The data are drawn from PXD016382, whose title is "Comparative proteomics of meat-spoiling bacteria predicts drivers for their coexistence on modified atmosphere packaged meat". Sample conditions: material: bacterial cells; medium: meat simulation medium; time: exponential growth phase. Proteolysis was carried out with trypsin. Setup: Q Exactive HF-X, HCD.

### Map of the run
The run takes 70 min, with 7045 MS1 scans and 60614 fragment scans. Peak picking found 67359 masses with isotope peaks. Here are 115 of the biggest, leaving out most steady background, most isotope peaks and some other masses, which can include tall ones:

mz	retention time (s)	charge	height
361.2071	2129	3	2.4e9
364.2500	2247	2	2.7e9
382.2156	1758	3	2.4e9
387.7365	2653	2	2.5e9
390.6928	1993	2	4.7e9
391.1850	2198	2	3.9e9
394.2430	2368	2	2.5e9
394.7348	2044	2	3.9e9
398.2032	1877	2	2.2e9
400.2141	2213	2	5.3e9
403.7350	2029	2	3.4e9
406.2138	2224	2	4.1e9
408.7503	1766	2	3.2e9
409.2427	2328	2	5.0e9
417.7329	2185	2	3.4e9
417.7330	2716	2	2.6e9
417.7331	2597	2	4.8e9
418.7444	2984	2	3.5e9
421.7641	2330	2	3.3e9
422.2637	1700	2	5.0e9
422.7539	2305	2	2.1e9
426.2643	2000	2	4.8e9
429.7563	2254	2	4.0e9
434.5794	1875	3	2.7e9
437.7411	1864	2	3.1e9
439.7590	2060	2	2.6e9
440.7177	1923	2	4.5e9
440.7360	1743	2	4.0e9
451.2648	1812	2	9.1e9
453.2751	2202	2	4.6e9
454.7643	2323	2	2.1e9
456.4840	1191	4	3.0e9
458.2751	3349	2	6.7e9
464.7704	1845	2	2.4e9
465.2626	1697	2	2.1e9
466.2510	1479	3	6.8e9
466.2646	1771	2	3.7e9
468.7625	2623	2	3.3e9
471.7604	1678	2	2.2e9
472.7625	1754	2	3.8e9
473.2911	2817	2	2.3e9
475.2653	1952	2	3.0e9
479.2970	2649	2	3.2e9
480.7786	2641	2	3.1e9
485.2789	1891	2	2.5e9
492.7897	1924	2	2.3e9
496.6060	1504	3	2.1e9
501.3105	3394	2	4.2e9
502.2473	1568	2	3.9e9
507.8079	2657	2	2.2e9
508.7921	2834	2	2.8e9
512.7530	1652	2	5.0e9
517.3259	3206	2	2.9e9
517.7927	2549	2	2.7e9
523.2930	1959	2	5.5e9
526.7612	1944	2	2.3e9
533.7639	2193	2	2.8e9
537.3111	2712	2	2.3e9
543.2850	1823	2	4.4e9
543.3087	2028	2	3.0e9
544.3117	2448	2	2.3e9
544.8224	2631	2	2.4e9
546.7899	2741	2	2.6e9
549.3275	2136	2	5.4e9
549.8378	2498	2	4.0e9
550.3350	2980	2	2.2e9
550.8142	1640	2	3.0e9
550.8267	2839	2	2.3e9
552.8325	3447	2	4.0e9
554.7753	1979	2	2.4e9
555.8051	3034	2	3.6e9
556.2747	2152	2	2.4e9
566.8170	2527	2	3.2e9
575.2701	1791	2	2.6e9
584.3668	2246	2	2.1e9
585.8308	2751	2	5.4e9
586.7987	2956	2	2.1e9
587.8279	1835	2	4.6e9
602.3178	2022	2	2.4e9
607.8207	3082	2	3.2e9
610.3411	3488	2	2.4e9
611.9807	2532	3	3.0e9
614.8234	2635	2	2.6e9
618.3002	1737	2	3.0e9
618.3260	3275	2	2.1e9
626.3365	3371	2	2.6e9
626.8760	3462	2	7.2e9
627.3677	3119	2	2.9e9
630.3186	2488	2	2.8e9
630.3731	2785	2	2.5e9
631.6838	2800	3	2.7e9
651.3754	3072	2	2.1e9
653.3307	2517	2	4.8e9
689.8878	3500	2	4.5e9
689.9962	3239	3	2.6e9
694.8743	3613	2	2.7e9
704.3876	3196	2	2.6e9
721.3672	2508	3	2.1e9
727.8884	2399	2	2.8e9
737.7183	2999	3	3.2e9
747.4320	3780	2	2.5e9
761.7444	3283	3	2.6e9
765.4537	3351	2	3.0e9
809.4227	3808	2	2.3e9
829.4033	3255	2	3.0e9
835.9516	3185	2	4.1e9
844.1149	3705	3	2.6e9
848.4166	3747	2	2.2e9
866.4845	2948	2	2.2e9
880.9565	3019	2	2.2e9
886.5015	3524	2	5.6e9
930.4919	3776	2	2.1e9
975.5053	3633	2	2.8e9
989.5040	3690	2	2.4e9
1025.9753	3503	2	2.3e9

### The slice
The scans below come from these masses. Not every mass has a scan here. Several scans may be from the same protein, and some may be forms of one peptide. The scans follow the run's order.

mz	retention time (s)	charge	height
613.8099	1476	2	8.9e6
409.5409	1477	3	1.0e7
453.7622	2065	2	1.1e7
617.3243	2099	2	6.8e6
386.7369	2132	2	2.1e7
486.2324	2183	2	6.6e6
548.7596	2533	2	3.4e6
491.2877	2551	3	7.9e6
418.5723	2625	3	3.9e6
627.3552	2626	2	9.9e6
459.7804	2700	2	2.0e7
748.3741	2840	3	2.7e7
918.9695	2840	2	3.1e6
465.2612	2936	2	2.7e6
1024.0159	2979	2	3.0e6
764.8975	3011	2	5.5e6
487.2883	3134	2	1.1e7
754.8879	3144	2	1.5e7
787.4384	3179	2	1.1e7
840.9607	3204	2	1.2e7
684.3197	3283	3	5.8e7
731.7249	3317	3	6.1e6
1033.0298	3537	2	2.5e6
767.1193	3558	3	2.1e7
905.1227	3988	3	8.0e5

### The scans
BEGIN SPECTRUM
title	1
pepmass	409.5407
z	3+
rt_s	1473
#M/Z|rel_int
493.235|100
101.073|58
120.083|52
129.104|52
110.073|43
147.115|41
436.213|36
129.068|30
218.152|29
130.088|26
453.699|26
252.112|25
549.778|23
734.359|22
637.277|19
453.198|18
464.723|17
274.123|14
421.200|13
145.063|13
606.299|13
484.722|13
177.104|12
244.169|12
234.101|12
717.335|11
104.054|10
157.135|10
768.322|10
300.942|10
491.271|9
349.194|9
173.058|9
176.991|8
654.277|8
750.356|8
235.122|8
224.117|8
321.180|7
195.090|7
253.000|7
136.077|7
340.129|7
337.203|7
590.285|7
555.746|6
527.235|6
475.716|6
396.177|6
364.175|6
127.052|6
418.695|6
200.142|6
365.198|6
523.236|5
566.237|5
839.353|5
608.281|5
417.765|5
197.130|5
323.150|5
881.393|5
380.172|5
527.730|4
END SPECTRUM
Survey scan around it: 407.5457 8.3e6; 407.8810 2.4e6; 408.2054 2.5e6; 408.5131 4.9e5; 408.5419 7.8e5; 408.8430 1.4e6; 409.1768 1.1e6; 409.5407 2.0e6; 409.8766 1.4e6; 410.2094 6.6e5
Hits: {"GAIGGHQDAAMAK": "99%"}
Source protein: Citrate lyase alpha chain (C122C_1672, A0ABP2B9P1)
Labelled peaks: a2 at 101.073 | M immonium at 104.054 | H immonium at 110.073 | b2 at 129.068 | y1-H2O at 129.104 | y1-NH3 at 130.088 | y1 at 147.115 | int. GH at 195.090 | y2-H2O at 200.142 | y2 at 218.152 | int. GGH at 252.112 | int. AAM at 274.123 | int. GHQ at 323.150 | y3 at 349.194 | int. IGGH at 365.198 | int. GGHQ at 380.172 | y8++ at 436.213 | y9++ at 464.723 | y10-NH3++ at 484.722 | y5 at 491.271 | y10++ at 493.235 | y11++ at 549.778 | y6 at 606.299 | y7-NH3 at 717.335 | y7 at 734.359

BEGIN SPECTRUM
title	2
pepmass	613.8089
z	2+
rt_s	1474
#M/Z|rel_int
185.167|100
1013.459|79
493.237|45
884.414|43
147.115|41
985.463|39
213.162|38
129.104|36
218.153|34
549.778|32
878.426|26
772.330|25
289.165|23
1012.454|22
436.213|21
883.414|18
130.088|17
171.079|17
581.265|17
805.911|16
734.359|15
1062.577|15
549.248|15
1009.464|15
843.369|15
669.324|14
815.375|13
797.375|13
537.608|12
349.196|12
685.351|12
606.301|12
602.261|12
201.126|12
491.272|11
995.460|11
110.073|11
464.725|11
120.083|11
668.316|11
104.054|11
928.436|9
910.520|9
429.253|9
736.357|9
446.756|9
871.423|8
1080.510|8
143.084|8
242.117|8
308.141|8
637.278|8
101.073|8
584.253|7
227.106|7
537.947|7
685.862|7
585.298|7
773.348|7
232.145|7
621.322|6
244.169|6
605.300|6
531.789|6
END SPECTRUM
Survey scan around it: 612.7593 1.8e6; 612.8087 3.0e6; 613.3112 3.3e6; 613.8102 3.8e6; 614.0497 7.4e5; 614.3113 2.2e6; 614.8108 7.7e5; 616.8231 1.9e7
The same neutral mass as scan 1, at another charge and at about the same time. Recurring here: that scan's y3, y5, y6, y7, y8++, y9++, y10++ and y11++.
Hits: {"GAIGGHQDAAMAK": "99%"}
Source protein: Citrate lyase alpha chain (C122C_1672, A0ABP2B9P1)
Labelled peaks: a2 at 101.073 | M immonium at 104.054 | H immonium at 110.073 | y1-H2O at 129.104 | y1-NH3 at 130.088 | y1 at 147.115 | y2-NH3 at 201.126 | y2 at 218.153 | y3 at 349.196 | y8++ at 436.213 | y9++ at 464.725 | y5 at 491.272 | y10++ at 493.237 | y11++ at 549.778 | y12++ at 585.298 | parent-NH3++ at 605.300 | y6 at 606.301 | b7 at 621.322 | y7 at 734.359 | b8 at 736.357 | y8 at 871.423 | b10 at 878.426 | y9 at 928.436 | y10 at 985.463 | b11 at 1009.464 | b12 at 1080.510

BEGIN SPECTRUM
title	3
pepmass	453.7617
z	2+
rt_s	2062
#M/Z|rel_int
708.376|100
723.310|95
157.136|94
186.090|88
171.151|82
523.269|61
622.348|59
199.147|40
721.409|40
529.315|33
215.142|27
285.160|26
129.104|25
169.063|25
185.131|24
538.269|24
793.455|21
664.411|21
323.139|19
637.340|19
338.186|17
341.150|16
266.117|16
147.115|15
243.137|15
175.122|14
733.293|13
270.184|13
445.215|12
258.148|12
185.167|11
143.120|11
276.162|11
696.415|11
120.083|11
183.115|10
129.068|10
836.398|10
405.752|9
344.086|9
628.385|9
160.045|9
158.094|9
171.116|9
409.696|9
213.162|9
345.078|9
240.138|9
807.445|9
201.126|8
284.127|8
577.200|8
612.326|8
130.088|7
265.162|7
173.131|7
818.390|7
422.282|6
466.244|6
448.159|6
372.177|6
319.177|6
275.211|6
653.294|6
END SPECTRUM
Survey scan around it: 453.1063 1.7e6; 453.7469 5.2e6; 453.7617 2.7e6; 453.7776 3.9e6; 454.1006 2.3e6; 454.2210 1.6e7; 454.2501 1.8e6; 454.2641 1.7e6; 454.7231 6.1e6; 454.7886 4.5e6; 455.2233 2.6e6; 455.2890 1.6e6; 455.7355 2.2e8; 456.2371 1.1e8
Hits: {"VVAVAEYR": "99%"}
Source protein: Citrate lyase alpha chain (C122C_1672, A0ABP2B9P1)
Labelled peaks: y1-NH3 at 158.094 | a2 at 171.151 | y1 at 175.122 | b2 at 199.147 | b3 at 270.184 | y2 at 338.186 | b5-H2O at 422.282 | y4 at 538.269 | y5 at 637.340 | y6 at 708.376 | y7 at 807.445

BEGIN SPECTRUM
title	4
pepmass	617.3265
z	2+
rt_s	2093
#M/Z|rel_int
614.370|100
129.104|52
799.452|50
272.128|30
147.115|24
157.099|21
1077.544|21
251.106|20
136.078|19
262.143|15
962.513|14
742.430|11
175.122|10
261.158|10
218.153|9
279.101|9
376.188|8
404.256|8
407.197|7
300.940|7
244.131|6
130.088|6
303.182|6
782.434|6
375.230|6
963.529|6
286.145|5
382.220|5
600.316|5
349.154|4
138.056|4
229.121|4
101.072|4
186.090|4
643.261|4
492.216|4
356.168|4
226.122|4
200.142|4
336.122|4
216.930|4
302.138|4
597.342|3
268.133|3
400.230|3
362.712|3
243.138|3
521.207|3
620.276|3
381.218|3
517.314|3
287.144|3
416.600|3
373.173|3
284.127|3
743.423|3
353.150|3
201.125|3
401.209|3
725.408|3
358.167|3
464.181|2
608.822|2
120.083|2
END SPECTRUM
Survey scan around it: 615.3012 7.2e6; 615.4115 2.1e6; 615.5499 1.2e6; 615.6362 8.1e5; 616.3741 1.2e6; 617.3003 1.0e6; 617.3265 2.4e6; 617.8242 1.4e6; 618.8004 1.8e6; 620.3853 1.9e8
Hits: {"GVDYGQPTIQR": "90%"}
Source protein: Citrate lyase alpha chain (C122C_1672, A0ABP2B9P1)
Labelled peaks: Q immonium at 101.072 | a2 at 129.104 | Y immonium at 136.078 | b2 at 157.099 | y1 at 175.122 | int. GQ at 186.090 | int. QP at 226.122 | a3 at 244.131 | int. DY-CO at 251.106 | b3 at 272.128 | int. DY at 279.101 | y2 at 303.182 | int. DYG at 336.122 | int. YGQ at 349.154 | y6-H2O++ at 362.712 | y7++ at 400.230 | int. DYGQ at 464.181 | b5 at 492.216 | y4 at 517.314 | y5-NH3 at 597.342 | y5 at 614.370 | b6 at 620.276 | y6-NH3 at 725.408 | y6 at 742.430 | y7 at 799.452 | y8 at 962.513 | y9 at 1077.544

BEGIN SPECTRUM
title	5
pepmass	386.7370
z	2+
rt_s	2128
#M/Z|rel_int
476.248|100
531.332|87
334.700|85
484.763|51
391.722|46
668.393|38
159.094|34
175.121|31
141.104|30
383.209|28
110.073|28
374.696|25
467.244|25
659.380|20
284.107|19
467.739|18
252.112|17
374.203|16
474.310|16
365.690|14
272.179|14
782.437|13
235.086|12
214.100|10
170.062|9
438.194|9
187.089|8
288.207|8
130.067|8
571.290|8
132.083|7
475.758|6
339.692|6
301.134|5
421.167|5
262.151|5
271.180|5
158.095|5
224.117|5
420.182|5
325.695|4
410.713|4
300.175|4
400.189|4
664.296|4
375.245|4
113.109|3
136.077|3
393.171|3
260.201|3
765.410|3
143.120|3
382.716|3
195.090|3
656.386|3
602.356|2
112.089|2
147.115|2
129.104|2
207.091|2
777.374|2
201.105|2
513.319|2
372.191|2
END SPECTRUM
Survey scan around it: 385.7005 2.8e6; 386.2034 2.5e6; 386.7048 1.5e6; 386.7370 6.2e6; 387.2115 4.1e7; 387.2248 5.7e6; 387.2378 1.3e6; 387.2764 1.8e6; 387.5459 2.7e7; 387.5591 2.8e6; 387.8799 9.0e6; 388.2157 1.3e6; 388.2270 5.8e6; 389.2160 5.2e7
Hits: {"IGENVLK": "90%"}
Source protein: Zinc ABC transporter, periplasmic-binding protein ZnuA (C122C_1712, A0ABM9V8D1)
Labelled peaks: a2 at 143.120 | y1 at 147.115 | y2 at 260.201 | y5 at 602.356 | y6 at 659.380

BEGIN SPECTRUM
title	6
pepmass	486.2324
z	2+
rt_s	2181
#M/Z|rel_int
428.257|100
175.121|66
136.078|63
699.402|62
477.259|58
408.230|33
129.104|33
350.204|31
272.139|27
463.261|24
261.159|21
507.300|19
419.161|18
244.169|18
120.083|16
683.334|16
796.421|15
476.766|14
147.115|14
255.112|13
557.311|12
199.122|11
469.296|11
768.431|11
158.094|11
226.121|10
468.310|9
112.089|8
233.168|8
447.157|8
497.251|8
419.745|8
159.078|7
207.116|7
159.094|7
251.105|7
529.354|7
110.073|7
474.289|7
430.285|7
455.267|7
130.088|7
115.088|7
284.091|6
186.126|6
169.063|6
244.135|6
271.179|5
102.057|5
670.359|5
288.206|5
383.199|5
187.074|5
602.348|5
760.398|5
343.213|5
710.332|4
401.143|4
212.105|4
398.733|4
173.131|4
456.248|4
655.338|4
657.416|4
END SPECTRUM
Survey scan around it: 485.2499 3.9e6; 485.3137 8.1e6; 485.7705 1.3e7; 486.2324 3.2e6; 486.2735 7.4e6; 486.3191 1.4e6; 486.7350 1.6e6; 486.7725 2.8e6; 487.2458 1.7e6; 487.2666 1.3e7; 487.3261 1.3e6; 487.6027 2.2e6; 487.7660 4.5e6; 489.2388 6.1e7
Hits: {"EGDYVFNK": "99%"}
Source protein: Citrate lyase alpha chain (C122C_1672, A0ABP2B9P1)
Labelled peaks: a1 at 102.057 | F immonium at 120.083 | y1-H2O at 129.104 | y1-NH3 at 130.088 | Y immonium at 136.078 | y1 at 147.115 | a2 at 159.078 | b2-H2O at 169.063 | b2 at 187.074 | y2-NH3 at 244.135 | y2 at 261.159 | b3-H2O at 284.091 | y3 at 408.230 | b4-H2O at 447.157 | y4 at 507.300 | y5 at 670.359

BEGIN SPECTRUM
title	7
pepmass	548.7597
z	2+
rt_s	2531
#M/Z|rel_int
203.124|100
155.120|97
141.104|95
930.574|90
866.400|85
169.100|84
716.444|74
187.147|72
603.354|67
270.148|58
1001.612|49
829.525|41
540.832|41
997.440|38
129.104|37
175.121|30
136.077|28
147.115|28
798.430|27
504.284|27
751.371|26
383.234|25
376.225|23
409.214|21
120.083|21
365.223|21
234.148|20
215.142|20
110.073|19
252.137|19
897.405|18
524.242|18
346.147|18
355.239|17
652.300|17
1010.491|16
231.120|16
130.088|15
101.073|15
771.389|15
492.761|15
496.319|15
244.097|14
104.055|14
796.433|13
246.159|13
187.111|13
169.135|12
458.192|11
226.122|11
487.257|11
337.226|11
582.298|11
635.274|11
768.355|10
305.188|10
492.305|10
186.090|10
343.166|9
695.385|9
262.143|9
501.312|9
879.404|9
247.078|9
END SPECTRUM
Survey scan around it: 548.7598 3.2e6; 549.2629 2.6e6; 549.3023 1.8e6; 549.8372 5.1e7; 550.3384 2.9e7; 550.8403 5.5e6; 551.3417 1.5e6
Hits: {"VMDVQDFDK": "99%"}
Source protein: Citrate lyase alpha chain (C122C_1672, A0ABP2B9P1)
Labelled peaks: Q immonium at 101.073 | M immonium at 104.055 | F immonium at 120.083 | y1-H2O at 129.104 | y1-NH3 at 130.088 | y1 at 147.115 | a2 at 203.124 | b2 at 231.120 | y2 at 262.143 | int. DVQ at 343.166 | b3 at 346.147 | y3 at 409.214 | int. DVQD at 458.192 | y4 at 524.242 | y5-NH3 at 635.274 | y5 at 652.300 | y6 at 751.371 | y7 at 866.400 | y8 at 997.440

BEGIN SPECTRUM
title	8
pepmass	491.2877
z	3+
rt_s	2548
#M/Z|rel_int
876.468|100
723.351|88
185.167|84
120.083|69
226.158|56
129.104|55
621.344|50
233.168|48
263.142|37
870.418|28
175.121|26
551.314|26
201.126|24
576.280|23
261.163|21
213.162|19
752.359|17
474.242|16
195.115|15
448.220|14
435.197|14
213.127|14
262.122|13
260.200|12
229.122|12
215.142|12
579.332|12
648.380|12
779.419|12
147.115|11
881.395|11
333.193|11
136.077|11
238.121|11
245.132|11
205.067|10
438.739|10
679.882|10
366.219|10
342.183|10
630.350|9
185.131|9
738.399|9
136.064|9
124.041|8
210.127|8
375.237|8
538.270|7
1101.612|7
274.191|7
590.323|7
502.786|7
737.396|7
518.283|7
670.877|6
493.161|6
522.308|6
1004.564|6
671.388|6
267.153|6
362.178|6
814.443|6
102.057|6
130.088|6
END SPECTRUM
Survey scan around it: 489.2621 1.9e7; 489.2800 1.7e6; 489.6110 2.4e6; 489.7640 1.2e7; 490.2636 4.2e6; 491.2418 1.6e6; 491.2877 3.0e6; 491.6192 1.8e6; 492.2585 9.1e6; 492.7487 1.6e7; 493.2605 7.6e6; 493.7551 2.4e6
Hits: {"IVGTPKPLQFTDR": "99%"}
Source protein: Citrate lyase alpha chain (C122C_1672, A0ABP2B9P1)
Labelled peaks: F immonium at 120.083 | y1 at 175.121 | a2 at 185.167 | b2 at 213.162 | y7++ at 438.739 | y8++ at 502.786 | y4 at 538.270 | y9++ at 551.314 | y11-H2O++ at 621.344 | y11++ at 630.350 | y12-H2O++ at 670.877 | y12++ at 679.882 | y6 at 779.419 | y7 at 876.468 | y8 at 1004.564 | y9 at 1101.612

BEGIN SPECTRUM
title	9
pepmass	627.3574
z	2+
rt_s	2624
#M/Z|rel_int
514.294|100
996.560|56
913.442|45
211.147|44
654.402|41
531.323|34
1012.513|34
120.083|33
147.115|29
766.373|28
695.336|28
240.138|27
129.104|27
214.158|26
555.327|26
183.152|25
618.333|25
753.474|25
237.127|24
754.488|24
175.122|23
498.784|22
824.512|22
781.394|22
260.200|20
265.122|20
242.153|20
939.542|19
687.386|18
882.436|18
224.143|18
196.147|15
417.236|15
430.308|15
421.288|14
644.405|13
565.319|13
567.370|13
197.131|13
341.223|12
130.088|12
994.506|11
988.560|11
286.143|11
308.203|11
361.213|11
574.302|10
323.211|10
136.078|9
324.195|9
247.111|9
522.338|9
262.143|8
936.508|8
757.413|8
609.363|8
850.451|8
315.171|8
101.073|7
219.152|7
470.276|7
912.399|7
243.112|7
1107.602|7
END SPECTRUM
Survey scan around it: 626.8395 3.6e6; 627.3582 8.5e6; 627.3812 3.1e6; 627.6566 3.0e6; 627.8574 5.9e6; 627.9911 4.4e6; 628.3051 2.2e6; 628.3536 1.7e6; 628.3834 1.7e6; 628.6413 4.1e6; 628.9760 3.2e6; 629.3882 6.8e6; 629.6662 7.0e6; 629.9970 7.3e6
Hits: {"GSLGDAVSHGILK": "99%"}
Source protein: Citrate lyase alpha chain (C122C_1672, A0ABP2B9P1)
Labelled peaks: y1-H2O at 129.104 | y1-NH3 at 130.088 | y1 at 147.115 | b3-H2O at 240.138 | y2 at 260.200 | int. LGD at 286.143 | b4 at 315.171 | y4 at 430.308 | y9++ at 470.276 | y10++ at 498.784 | y11++ at 555.327 | y5 at 567.370 | y6 at 654.402 | y7 at 753.474 | y8 at 824.512 | y9 at 939.542 | b11 at 994.506 | y10 at 996.560 | b12 at 1107.602
Looks chimeric with: QLVFAGYYHR [z=2] - y1 at 175.122 | b2 at 242.153 | b3 at 341.223 | y5 at 695.336 | y6 at 766.373 | y7 at 913.442 | y8 at 1012.513

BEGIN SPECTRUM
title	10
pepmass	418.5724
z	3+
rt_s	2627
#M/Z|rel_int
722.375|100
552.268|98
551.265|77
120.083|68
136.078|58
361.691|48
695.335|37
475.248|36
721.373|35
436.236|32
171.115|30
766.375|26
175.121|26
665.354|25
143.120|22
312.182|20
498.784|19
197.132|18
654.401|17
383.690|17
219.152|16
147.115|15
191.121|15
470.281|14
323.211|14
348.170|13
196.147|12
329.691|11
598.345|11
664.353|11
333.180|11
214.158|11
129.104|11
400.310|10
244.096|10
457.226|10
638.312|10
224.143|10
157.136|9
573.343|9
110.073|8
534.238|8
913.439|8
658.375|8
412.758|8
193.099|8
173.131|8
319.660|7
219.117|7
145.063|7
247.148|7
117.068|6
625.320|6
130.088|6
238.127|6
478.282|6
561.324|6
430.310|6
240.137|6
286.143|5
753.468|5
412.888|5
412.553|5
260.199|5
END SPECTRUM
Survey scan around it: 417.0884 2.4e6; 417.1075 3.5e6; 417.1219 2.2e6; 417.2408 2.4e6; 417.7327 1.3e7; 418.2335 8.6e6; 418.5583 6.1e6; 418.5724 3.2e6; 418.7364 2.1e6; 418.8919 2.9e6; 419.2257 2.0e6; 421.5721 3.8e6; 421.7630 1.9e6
Same neutral mass as scan 9, at another charge and at about the same time. Recurring here: that scan's y1, y2, y4, y6, y7 and y10++.
Hits: {"GSLGDAVSHGILK": "90%"}
Source protein: Citrate lyase alpha chain (C122C_1672, A0ABP2B9P1)
Labelled peaks: H immonium at 110.073 | a2 at 117.068 | y1-H2O at 129.104 | y1-NH3 at 130.088 | b2 at 145.063 | y1 at 147.115 | b3-H2O at 240.137 | y2 at 260.199 | y8++ at 412.758 | y4 at 430.310 | y10++ at 498.784 | y6 at 654.401 | y7 at 753.468
Looks chimeric with: QLVFAGYYHR [z=3] - y1 at 175.121 | y2 at 312.182 | y3 at 475.248 | y4 at 638.312 | y5 at 695.335 | y6 at 766.375 | y7 at 913.439

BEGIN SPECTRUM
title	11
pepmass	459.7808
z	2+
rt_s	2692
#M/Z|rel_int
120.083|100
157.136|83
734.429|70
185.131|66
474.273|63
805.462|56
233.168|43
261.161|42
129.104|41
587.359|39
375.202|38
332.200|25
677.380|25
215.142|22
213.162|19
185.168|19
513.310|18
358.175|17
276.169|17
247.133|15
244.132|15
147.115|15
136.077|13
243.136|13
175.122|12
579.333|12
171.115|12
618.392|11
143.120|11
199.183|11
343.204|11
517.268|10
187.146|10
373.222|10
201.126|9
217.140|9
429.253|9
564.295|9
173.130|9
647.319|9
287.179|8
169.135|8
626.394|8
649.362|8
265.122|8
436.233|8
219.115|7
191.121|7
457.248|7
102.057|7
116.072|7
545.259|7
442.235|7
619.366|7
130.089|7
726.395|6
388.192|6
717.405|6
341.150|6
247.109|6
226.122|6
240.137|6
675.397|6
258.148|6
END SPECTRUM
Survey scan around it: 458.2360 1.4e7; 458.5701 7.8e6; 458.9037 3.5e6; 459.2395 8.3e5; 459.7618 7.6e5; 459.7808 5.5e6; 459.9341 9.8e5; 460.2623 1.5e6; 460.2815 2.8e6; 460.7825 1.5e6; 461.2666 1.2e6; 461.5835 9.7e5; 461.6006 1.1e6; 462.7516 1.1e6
Hits: {"IAFLVNNK": "98%"}
Source protein: Zinc ABC transporter, periplasmic-binding protein ZnuA (C122C_1712, A0ABM9V8D1)
Labelled peaks: F immonium at 120.083 | y1-H2O at 129.104 | y1-NH3 at 130.089 | y1 at 147.115 | a2 at 157.136 | b2 at 185.131 | int. LV-CO at 185.168 | int. AF-CO at 191.121 | int. LV at 213.162 | int. AF at 219.115 | y2-NH3 at 244.132 | y2 at 261.161 | b3 at 332.200 | y3-NH3 at 358.175 | y3 at 375.202 | y4-NH3 at 457.248 | y4 at 474.273 | y5 at 587.359 | y6-NH3 at 717.405 | y6 at 734.429 | y7 at 805.462

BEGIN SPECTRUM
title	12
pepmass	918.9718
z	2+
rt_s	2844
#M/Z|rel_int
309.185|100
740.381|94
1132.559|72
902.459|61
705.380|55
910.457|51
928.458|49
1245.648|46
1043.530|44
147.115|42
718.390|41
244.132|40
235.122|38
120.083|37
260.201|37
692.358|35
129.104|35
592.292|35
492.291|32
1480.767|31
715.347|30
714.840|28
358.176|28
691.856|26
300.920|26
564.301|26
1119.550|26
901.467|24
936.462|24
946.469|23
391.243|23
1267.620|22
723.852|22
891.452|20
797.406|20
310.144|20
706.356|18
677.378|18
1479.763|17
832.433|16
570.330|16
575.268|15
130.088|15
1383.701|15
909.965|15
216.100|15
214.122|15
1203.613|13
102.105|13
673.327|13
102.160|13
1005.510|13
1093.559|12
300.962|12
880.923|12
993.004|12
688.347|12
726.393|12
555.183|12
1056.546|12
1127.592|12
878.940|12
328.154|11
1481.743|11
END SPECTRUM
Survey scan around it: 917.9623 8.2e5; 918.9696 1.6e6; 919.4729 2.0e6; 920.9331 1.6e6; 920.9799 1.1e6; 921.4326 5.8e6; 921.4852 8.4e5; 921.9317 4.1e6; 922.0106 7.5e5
Hits: {"SGVNPHLWNNPETMIK": "99%"}
Source protein: Zinc ABC transporter, periplasmic-binding protein ZnuA (C122C_1712, A0ABM9V8D1)
Labelled peaks: y1-H2O at 129.104 | y1-NH3 at 130.088 | y1 at 147.115 | int. VN at 214.122 | int. PH at 235.122 | b3 at 244.132 | y2 at 260.201 | int. PET-H2O at 310.144 | int. PET at 328.154 | b4 at 358.176 | y3 at 391.243 | y4 at 492.291 | b6-NH3 at 575.268 | b6 at 592.292 | b12++ at 673.327 | a7 at 677.378 | b7-NH3 at 688.347 | y11++ at 691.856 | y11++ 13C at 692.358 | b7 at 705.380 | b13-H2O++ at 714.840 | b13-H2O++ 13C at 715.347 | y6 at 718.390 | b13++ at 723.852 | y12++ at 740.381 | y13++ at 797.406 | y7 at 832.433 | b8 at 891.452 | parent-H2O++ at 909.965 | parent-NH3++ at 910.457 | b9 at 1005.510 | b10 at 1119.550 | y9 at 1132.559 | y10 at 1245.648 | y12 at 1479.763 | y12 13C at 1480.767

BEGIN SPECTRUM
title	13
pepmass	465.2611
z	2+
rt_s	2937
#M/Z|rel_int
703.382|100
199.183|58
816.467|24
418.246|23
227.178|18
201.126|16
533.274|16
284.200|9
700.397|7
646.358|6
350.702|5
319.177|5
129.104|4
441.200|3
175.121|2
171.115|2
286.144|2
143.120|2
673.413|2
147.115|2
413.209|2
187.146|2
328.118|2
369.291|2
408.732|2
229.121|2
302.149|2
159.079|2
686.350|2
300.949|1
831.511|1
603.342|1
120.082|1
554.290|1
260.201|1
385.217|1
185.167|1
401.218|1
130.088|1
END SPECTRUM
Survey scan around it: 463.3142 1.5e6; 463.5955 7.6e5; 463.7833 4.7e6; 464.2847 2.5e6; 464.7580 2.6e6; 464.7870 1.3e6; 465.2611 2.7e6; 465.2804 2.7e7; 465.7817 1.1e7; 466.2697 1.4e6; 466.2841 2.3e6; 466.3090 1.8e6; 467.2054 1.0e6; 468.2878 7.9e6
Hits: {"DIPDDILK at M+1": "80%"}
Source protein: Citrate lyase alpha chain (C122C_1672, A0ABP2B9P1), if the peptide is right
Labelled peaks: y1-H2O at 129.104 | y1-NH3 at 130.088 | y1 at 147.115 | a2 at 201.126 | b2 at 229.121 | y2 at 260.201 | y6++ at 350.702 | a4 at 413.209 | b4 at 441.200 | y5 at 603.342 | y6 at 700.397

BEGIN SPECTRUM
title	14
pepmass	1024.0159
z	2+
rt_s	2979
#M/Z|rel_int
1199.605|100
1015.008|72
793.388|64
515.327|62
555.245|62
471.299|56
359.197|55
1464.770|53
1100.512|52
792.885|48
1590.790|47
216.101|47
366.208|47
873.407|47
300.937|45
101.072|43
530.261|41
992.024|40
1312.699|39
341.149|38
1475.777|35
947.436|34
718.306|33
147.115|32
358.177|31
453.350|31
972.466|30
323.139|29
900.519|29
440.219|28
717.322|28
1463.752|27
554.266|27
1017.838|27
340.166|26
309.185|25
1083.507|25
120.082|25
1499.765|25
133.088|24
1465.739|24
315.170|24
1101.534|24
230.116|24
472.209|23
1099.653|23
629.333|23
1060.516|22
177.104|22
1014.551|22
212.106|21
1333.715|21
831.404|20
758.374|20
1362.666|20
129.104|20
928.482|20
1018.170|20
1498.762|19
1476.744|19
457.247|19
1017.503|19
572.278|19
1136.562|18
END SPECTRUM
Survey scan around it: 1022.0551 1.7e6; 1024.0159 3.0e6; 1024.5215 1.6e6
Hits: {"QTQVDYIVQVDEVGNPDK": "99%"}
Source protein: Citrate lyase alpha chain (C122C_1672, A0ABP2B9P1)
Labelled peaks: a1 at 101.072 | y1-H2O at 129.104 | y1 at 147.115 | b2-H2O at 212.106 | b2 at 230.116 | b3-H2O at 340.166 | b3-NH3 at 341.149 | b3 at 358.177 | y3 at 359.197 | b4-NH3 at 440.219 | b4 at 457.247 | int. QVDE at 472.209 | y5 at 530.261 | b5-H2O at 554.266 | b5-NH3 at 555.245 | b5 at 572.278 | y6 at 629.333 | b6-H2O at 717.322 | b6-NH3 at 718.306 | y7 at 758.374 | b7-NH3 at 831.404 | y8 at 873.407 | y9 at 972.466 | parent-H2O++ at 1015.008 | y10-NH3 at 1083.507 | y11 at 1199.605 | y12 at 1312.699 | b13-H2O at 1499.765 | y14 at 1590.790

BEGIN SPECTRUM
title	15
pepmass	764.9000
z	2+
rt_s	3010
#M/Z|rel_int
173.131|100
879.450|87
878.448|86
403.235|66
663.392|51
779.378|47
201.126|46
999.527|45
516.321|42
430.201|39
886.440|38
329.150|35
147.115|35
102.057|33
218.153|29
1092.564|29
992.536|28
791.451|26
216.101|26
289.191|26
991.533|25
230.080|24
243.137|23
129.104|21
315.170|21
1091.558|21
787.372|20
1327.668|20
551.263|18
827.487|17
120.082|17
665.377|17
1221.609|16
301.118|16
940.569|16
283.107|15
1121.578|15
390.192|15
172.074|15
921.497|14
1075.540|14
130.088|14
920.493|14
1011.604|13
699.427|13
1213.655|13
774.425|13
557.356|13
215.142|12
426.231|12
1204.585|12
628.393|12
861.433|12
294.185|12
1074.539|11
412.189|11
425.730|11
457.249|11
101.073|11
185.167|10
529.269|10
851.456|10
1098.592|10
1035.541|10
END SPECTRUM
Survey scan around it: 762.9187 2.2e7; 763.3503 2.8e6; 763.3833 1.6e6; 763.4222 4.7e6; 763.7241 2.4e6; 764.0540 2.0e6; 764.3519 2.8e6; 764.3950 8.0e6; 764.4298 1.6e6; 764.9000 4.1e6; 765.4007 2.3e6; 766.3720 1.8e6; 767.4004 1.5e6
Hits: {"TVNDVIVNSEYFK at M+1": "99%"}
Source protein: Citrate lyase alpha chain (C122C_1672, A0ABP2B9P1)
Labelled peaks: E immonium at 102.057 | F immonium at 120.082 | y1-H2O at 129.104 | y1-NH3 at 130.088 | y1 at 147.115 | a2 at 173.131 | b2 at 201.126 | y2 at 294.185 | b3 at 315.170 | int. VND at 329.150 | b4-H2O at 412.189 | b4 at 430.201 | y3 at 457.249 | b5 at 529.269 | y6 at 787.372 | y7 at 886.440 | y8 at 999.527 | y9 at 1098.592 | y11 at 1327.668

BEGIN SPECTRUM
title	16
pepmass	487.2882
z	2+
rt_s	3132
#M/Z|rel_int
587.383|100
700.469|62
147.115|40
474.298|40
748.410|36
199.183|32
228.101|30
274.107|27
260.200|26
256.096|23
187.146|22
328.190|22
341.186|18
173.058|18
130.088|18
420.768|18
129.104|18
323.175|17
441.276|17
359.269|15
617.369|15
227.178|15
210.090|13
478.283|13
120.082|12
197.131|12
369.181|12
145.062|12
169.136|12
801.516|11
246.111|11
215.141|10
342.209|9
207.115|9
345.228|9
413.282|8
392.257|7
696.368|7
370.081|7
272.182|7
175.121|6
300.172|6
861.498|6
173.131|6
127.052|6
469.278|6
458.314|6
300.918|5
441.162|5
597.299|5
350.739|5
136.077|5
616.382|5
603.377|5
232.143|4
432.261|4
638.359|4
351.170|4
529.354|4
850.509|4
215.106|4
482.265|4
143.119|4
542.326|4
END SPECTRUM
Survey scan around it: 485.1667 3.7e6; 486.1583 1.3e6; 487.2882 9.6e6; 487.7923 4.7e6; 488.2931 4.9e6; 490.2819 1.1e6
Hits: {"DGTLIDVIK": "99%"}
Source protein: Citrate lyase alpha chain (C122C_1672, A0ABP2B9P1)
Labelled peaks: y1-H2O at 129.104 | y1-NH3 at 130.088 | a2 at 145.062 | y1 at 147.115 | b2 at 173.058 | int. TL-CO at 187.146 | int. TL-H2O at 197.131 | int. LI-CO at 199.183 | int. DV at 215.106 | int. TL at 215.141 | int. LI at 227.178 | a3 at 246.111 | b3-H2O at 256.096 | y2 at 260.200 | b3 at 274.107 | int. IDV at 328.190 | int. LID at 342.209 | y6++ at 350.739 | y3 at 359.269 | b4-H2O at 369.181 | y7-H2O++ at 392.257 | y8-H2O++ at 420.768 | int. LIDV at 441.276 | y4 at 474.298 | parent-H2O++ at 478.283 | b5-H2O at 482.265 | y5 at 587.383 | b6-H2O at 597.299 | b7-H2O at 696.368 | y6 at 700.469 | y7 at 801.516

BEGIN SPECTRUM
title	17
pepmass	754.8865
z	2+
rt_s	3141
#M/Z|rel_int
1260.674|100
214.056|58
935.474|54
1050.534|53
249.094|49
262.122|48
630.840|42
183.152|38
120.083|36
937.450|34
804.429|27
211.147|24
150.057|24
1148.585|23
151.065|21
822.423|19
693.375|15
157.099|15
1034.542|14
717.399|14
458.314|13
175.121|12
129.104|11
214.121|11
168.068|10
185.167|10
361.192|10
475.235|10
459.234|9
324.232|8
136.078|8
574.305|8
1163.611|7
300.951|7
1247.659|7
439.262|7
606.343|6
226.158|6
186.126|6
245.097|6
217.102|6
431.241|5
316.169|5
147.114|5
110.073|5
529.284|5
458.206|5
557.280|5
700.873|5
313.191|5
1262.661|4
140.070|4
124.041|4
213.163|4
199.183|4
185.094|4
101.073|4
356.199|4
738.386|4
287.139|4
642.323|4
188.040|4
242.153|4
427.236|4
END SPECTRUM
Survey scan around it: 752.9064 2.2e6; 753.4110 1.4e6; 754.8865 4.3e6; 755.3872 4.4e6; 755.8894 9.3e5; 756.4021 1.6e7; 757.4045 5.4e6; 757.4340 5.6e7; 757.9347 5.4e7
Hits: {"FNVNVMSGSDGIIR": "90%"}
Source protein: Citrate lyase alpha chain (C122C_1672, A0ABP2B9P1)
Labelled peaks: F immonium at 120.083 | y1 at 175.121 | b2-NH3 at 245.097 | b2 at 262.122 | int. VNV at 313.191 | b3 at 361.192 | int. NVNV at 427.236 | b4-NH3 at 458.206 | y4 at 458.314 | y9-H2O++ at 459.234 | b4 at 475.235 | b5-NH3 at 557.280 | b5 at 574.305 | y7 at 717.399 | y8 at 804.429 | y9 at 935.474 | y10 at 1034.542 | y11 at 1148.585 | y12 at 1247.659

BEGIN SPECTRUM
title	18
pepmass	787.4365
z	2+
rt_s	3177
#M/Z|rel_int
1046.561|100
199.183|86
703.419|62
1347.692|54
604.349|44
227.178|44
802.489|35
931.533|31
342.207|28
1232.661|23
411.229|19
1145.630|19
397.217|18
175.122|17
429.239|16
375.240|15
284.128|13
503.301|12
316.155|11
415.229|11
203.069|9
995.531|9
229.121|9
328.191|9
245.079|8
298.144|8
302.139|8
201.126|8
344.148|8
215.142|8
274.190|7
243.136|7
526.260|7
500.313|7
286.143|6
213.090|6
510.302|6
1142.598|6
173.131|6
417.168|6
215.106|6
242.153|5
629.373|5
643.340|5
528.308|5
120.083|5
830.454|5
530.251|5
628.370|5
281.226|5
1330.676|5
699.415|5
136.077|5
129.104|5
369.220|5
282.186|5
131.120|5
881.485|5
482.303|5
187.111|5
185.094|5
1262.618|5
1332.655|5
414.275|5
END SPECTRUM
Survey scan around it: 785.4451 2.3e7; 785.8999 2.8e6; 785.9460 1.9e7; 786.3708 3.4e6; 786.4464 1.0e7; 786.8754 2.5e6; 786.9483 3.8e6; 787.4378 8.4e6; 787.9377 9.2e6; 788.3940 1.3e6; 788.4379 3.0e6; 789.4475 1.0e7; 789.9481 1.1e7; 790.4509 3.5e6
Hits: {"ILDSVDEVVTQTVR": "99%"}
Source protein: Citrate lyase alpha chain (C122C_1672, A0ABP2B9P1)
Labelled peaks: int. VT-CO at 173.131 | y1 at 175.122 | int. SV at 187.111 | a2 at 199.183 | int. VT at 201.126 | int. DS at 203.069 | int. VD at 215.106 | b2 at 227.178 | int. LD at 229.121 | int. DE at 245.079 | y2 at 274.190 | int. DSV-H2O at 284.128 | int. LDS-H2O at 298.144 | int. DSV at 302.139 | int. LDS at 316.155 | int. EVV at 328.191 | b3 at 342.207 | int. VDE at 344.148 | y3 at 375.240 | b4-H2O at 411.229 | int. DSVD at 417.168 | b4 at 429.239 | a5 at 500.313 | y4 at 503.301 | b5-H2O at 510.302 | b5 at 528.308 | y5 at 604.349 | b6 at 643.340 | y6 at 703.419 | y7 at 802.489 | y8 at 931.533 | y9 at 1046.561 | y10 at 1145.630 | y11 at 1232.661 | y12-NH3 at 1330.676 | y12 at 1347.692

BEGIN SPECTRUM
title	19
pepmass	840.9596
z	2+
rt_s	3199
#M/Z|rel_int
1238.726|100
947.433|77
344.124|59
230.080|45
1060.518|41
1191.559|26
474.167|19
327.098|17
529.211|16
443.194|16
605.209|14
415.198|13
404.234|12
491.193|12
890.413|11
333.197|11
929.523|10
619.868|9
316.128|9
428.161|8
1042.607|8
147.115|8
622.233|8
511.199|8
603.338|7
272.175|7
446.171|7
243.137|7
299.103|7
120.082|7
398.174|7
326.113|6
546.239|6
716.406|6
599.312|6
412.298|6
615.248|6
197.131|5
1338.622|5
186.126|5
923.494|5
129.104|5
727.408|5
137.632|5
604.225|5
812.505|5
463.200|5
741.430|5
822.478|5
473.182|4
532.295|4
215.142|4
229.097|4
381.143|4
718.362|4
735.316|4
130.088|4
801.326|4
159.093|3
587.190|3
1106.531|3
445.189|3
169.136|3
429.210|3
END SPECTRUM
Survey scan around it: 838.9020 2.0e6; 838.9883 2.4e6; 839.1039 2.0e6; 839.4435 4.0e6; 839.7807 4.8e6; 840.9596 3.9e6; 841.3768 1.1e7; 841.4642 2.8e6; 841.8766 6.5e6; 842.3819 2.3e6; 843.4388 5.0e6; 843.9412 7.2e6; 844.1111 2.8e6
Hits: {"DNNVPVINVTETIPR": "99%"}
Source protein: Zinc ABC transporter, periplasmic-binding protein ZnuA (C122C_1712, A0ABM9V8D1)
Labelled peaks: b2 at 230.080 | y2 at 272.175 | a3 at 316.128 | b3-H2O at 326.113 | b3-NH3 at 327.098 | b3 at 344.124 | a4 at 415.198 | b4 at 443.194 | y11++ at 619.868 | y6 at 716.406 | y8 at 929.523 | y9 at 1042.607 | y11 at 1238.726

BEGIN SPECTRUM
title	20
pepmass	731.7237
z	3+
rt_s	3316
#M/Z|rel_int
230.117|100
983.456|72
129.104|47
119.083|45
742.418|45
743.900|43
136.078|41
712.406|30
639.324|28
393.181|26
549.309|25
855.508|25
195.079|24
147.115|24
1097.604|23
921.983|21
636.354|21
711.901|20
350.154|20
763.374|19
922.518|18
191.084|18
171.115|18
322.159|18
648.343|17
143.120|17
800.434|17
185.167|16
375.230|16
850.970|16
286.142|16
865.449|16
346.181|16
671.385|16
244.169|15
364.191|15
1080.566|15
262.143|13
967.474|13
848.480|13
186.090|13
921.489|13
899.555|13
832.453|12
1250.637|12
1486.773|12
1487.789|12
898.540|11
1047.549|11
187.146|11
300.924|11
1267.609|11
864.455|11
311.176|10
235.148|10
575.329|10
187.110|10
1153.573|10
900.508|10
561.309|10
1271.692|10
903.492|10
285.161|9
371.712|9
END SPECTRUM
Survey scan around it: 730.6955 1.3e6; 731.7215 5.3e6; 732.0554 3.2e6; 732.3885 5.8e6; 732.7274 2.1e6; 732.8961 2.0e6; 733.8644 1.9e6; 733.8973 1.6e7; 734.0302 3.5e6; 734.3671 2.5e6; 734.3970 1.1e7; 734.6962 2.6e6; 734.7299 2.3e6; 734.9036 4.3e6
Hits: {"KVSGADIALANGLGYDSWLDK": "99%"}
Source protein: Zinc ABC transporter, periplasmic-binding protein ZnuA (C122C_1712, A0ABM9V8D1)
Labelled peaks: y1-H2O at 129.104 | Y immonium at 136.078 | y1 at 147.115 | y2 at 262.143 | int. NGL at 285.161 | b8++ at 371.712 | y3 at 375.230 | b12++ at 549.309 | y4 at 561.309 | y5 at 648.343 | b7 at 671.385 | b8 at 742.418 | y6 at 763.374 | b9 at 855.508 | y8 at 983.456 | b12-NH3 at 1080.566 | b12 at 1097.604 | y10 at 1153.573 | y11 at 1267.609

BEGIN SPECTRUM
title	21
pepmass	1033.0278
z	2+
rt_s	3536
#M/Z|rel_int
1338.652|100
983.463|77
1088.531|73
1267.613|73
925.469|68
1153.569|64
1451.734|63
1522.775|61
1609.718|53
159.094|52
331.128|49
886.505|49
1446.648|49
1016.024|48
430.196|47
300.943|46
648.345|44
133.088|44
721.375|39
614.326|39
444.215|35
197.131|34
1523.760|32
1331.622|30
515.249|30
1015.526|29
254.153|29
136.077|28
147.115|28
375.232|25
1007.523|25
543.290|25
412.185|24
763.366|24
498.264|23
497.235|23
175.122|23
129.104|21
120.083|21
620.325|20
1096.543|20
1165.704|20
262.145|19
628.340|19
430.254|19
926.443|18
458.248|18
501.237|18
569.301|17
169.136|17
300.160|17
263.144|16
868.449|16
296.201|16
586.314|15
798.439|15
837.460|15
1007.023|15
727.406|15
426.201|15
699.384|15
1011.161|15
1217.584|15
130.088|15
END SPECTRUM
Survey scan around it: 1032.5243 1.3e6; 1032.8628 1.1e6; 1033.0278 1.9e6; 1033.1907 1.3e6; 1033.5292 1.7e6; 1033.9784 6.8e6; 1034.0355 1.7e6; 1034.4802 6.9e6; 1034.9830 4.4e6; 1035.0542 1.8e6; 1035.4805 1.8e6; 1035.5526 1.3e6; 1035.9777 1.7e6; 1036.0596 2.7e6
Compared with scan 20, the neutral mass is about 128.11 Da lighter. The peaks in common include that scan's y1, y2, y3, y5, y6, y8, y10 and y11. Moved by the same mass: scan 20's b7 to 543.290 (b6 here), b9 to 727.406 (b8 here).
Hits: {"VSGADIALANGLGYDSWLDK": "99%"}
Source protein: Zinc ABC transporter, periplasmic-binding protein ZnuA (C122C_1712, A0ABM9V8D1)
Labelled peaks: y1-H2O at 129.104 | y1-NH3 at 130.088 | Y immonium at 136.077 | y1 at 147.115 | W immonium at 159.094 | y2 at 262.145 | int. ADI at 300.160 | int. SGAD at 331.128 | y3 at 375.232 | b5-H2O at 412.185 | b5 at 430.196 | b6 at 543.290 | b7 at 614.326 | y5 at 648.345 | b8 at 727.406 | y6 at 763.366 | b9 at 798.439 | y7 at 926.443 | y8 at 983.463 | y9 at 1096.543 | y10 at 1153.569 | y11 at 1267.613 | y12 at 1338.652 | y13 at 1451.734 | y14 at 1522.775
Looks chimeric with: ISAWYDNEYGFTSNMIR [z=2] - y1 at 175.122 | b4 at 458.248 | y5 at 620.325 | y6 at 721.375 | y7 at 868.449 | y8 at 925.469 | y9 at 1088.531 | y10 at 1217.584 | y11 at 1331.622 | y12 at 1446.648 | y13 at 1609.718

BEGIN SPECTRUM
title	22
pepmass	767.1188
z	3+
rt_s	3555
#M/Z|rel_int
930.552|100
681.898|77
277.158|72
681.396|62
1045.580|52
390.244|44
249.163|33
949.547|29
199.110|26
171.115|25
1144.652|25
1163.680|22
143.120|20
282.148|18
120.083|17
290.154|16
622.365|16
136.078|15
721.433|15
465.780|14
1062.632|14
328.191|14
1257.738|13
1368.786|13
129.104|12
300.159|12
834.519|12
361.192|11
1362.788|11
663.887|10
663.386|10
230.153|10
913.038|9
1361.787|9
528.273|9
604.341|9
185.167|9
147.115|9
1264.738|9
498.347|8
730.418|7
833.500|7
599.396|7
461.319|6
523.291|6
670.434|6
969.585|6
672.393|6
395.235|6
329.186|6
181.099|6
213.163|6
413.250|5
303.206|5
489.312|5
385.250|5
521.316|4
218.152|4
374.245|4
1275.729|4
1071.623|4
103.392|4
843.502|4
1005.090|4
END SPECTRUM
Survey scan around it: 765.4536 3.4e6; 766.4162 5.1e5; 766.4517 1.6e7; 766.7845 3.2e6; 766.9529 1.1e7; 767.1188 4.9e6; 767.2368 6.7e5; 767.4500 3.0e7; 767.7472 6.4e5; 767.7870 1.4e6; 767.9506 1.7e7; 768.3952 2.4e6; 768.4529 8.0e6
Hits: {"AAFALGGITKPTVDLLNEGLVAK at M+1": "90%"}
Source protein: Citrate lyase alpha chain (C122C_1672, A0ABP2B9P1)
Labelled peaks: F immonium at 120.083 | y1-H2O at 129.104 | y1 at 147.115 | y2 at 218.152 | int. EGL-H2O at 282.148 | b3 at 290.154 | int. EGL at 300.159 | int. VDL at 328.191 | int. GGIT at 329.186 | b4 at 361.192 | y8-H2O++ at 413.250 | b10++ at 465.780 | y7 at 730.418 | y8 at 843.502 | y18++ at 913.038 | b10 at 930.552 | y19++ at 969.585 | y20++ at 1005.090 | y10 at 1071.623 | y13 at 1368.786

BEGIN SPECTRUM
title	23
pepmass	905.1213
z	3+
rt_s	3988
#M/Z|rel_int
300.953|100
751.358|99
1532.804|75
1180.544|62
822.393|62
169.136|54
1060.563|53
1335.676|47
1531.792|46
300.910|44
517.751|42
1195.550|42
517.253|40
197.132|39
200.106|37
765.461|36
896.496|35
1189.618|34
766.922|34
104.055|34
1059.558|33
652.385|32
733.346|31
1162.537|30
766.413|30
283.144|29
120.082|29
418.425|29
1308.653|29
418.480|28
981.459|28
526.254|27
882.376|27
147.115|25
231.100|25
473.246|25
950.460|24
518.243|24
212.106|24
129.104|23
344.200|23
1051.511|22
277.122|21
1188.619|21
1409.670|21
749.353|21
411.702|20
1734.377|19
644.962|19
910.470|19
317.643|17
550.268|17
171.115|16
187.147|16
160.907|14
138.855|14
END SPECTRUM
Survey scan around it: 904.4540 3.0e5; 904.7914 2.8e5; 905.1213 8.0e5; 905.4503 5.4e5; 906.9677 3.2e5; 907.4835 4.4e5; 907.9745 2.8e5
Hits: {"HANNQSVAQTEPVFEYMLTALGYK at M+2": "90%"}
Source protein: Zinc ABC transporter, periplasmic-binding protein ZnuA (C122C_1712, A0ABM9V8D1)
Labelled peaks: M immonium at 104.055 | F immonium at 120.082 | y1-H2O at 129.104 | y1 at 147.115 | b6-H2O++ at 317.643 | int. PVF at 344.200 | b8++ at 411.702 | int. EPVF at 473.246 | b10-H2O++ at 517.253 | b10-NH3++ at 517.751 | b10++ at 526.254 | y6 at 652.385 | b7-H2O at 733.346 | b7 at 751.358 | y7 at 765.461 | y13++ at 766.413 | y13++ 13C at 766.922 | b8 at 822.393 | y8 at 896.496 | b9 at 950.460 | b10 at 1051.511 | y9 at 1059.558 | y9 13C at 1060.563 | b11-H2O at 1162.537 | b11 at 1180.544 | y10 at 1188.619 | y10 13C at 1189.618 | y11 at 1335.676 | y13 at 1531.792 | y13 13C at 1532.804

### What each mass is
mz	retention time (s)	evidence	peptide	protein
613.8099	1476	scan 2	GAIGGHQDAAMAK	Citrate lyase alpha chain (A0ABP2B9P1)
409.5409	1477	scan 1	GAIGGHQDAAMAK	Citrate lyase alpha chain (A0ABP2B9P1)
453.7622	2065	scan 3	VVAVAEYR	Citrate lyase alpha chain (A0ABP2B9P1)
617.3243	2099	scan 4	GVDYGQPTIQR	Citrate lyase alpha chain (A0ABP2B9P1)
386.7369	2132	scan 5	IGENVLK	Zinc ABC transporter, periplasmic-binding protein ZnuA (A0ABM9V8D1)
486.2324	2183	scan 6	EGDYVFNK	Citrate lyase alpha chain (A0ABP2B9P1)
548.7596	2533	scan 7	VMDVQDFDK	Citrate lyase alpha chain (A0ABP2B9P1)
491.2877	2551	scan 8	IVGTPKPLQFTDR	Citrate lyase alpha chain (A0ABP2B9P1)
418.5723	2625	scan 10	GSLGDAVSHGILK	Citrate lyase alpha chain (A0ABP2B9P1)
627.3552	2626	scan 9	GSLGDAVSHGILK	Citrate lyase alpha chain (A0ABP2B9P1)
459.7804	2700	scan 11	IAFLVNNK	Zinc ABC transporter, periplasmic-binding protein ZnuA (A0ABM9V8D1)
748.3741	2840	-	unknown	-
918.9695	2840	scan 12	SGVNPHLWNNPETMIK	Zinc ABC transporter, periplasmic-binding protein ZnuA (A0ABM9V8D1)
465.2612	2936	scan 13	DIPDDILK at M+1 (uncertain)	Citrate lyase alpha chain (A0ABP2B9P1), if the peptide is right
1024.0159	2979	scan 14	QTQVDYIVQVDEVGNPDK	Citrate lyase alpha chain (A0ABP2B9P1)
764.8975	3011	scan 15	TVNDVIVNSEYFK at M+1	Citrate lyase alpha chain (A0ABP2B9P1)
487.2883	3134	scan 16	DGTLIDVIK	Citrate lyase alpha chain (A0ABP2B9P1)
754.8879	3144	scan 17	FNVNVMSGSDGIIR	Citrate lyase alpha chain (A0ABP2B9P1)
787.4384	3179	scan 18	ILDSVDEVVTQTVR	Citrate lyase alpha chain (A0ABP2B9P1)
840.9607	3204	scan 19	DNNVPVINVTETIPR	Zinc ABC transporter, periplasmic-binding protein ZnuA (A0ABM9V8D1)
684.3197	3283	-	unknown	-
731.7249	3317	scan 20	KVSGADIALANGLGYDSWLDK	Zinc ABC transporter, periplasmic-binding protein ZnuA (A0ABM9V8D1)
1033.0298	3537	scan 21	VSGADIALANGLGYDSWLDK	Zinc ABC transporter, periplasmic-binding protein ZnuA (A0ABM9V8D1)
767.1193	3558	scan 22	AAFALGGITKPTVDLLNEGLVAK at M+1	Citrate lyase alpha chain (A0ABP2B9P1)
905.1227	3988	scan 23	HANNQSVAQTEPVFEYMLTALGYK at M+2	Zinc ABC transporter, periplasmic-binding protein ZnuA (A0ABM9V8D1)

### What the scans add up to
- Scans 1, 2, 3, 4, 6, 7, 8, 9, 10, 14, 15, 16, 17, 18 and 22: 13 peptides of Citrate lyase alpha chain (C122C_1672, A0ABP2B9P1). These scans cover residues 24-34, 48-61, 74-81, 128-140, 222-239, 259-271, 302-333, 380-406 and 479-508 of its 511 residues. Scan 13 may belong here too.
- Scans 5, 11, 12, 19, 20, 21 and 23: 7 peptides of Zinc ABC transporter, periplasmic-binding protein ZnuA (C122C_1712, A0ABM9V8D1). These scans cover residues 79-99, 112-118, 121-136, 180-203, 236-243 and 259-273 of its 293 residues.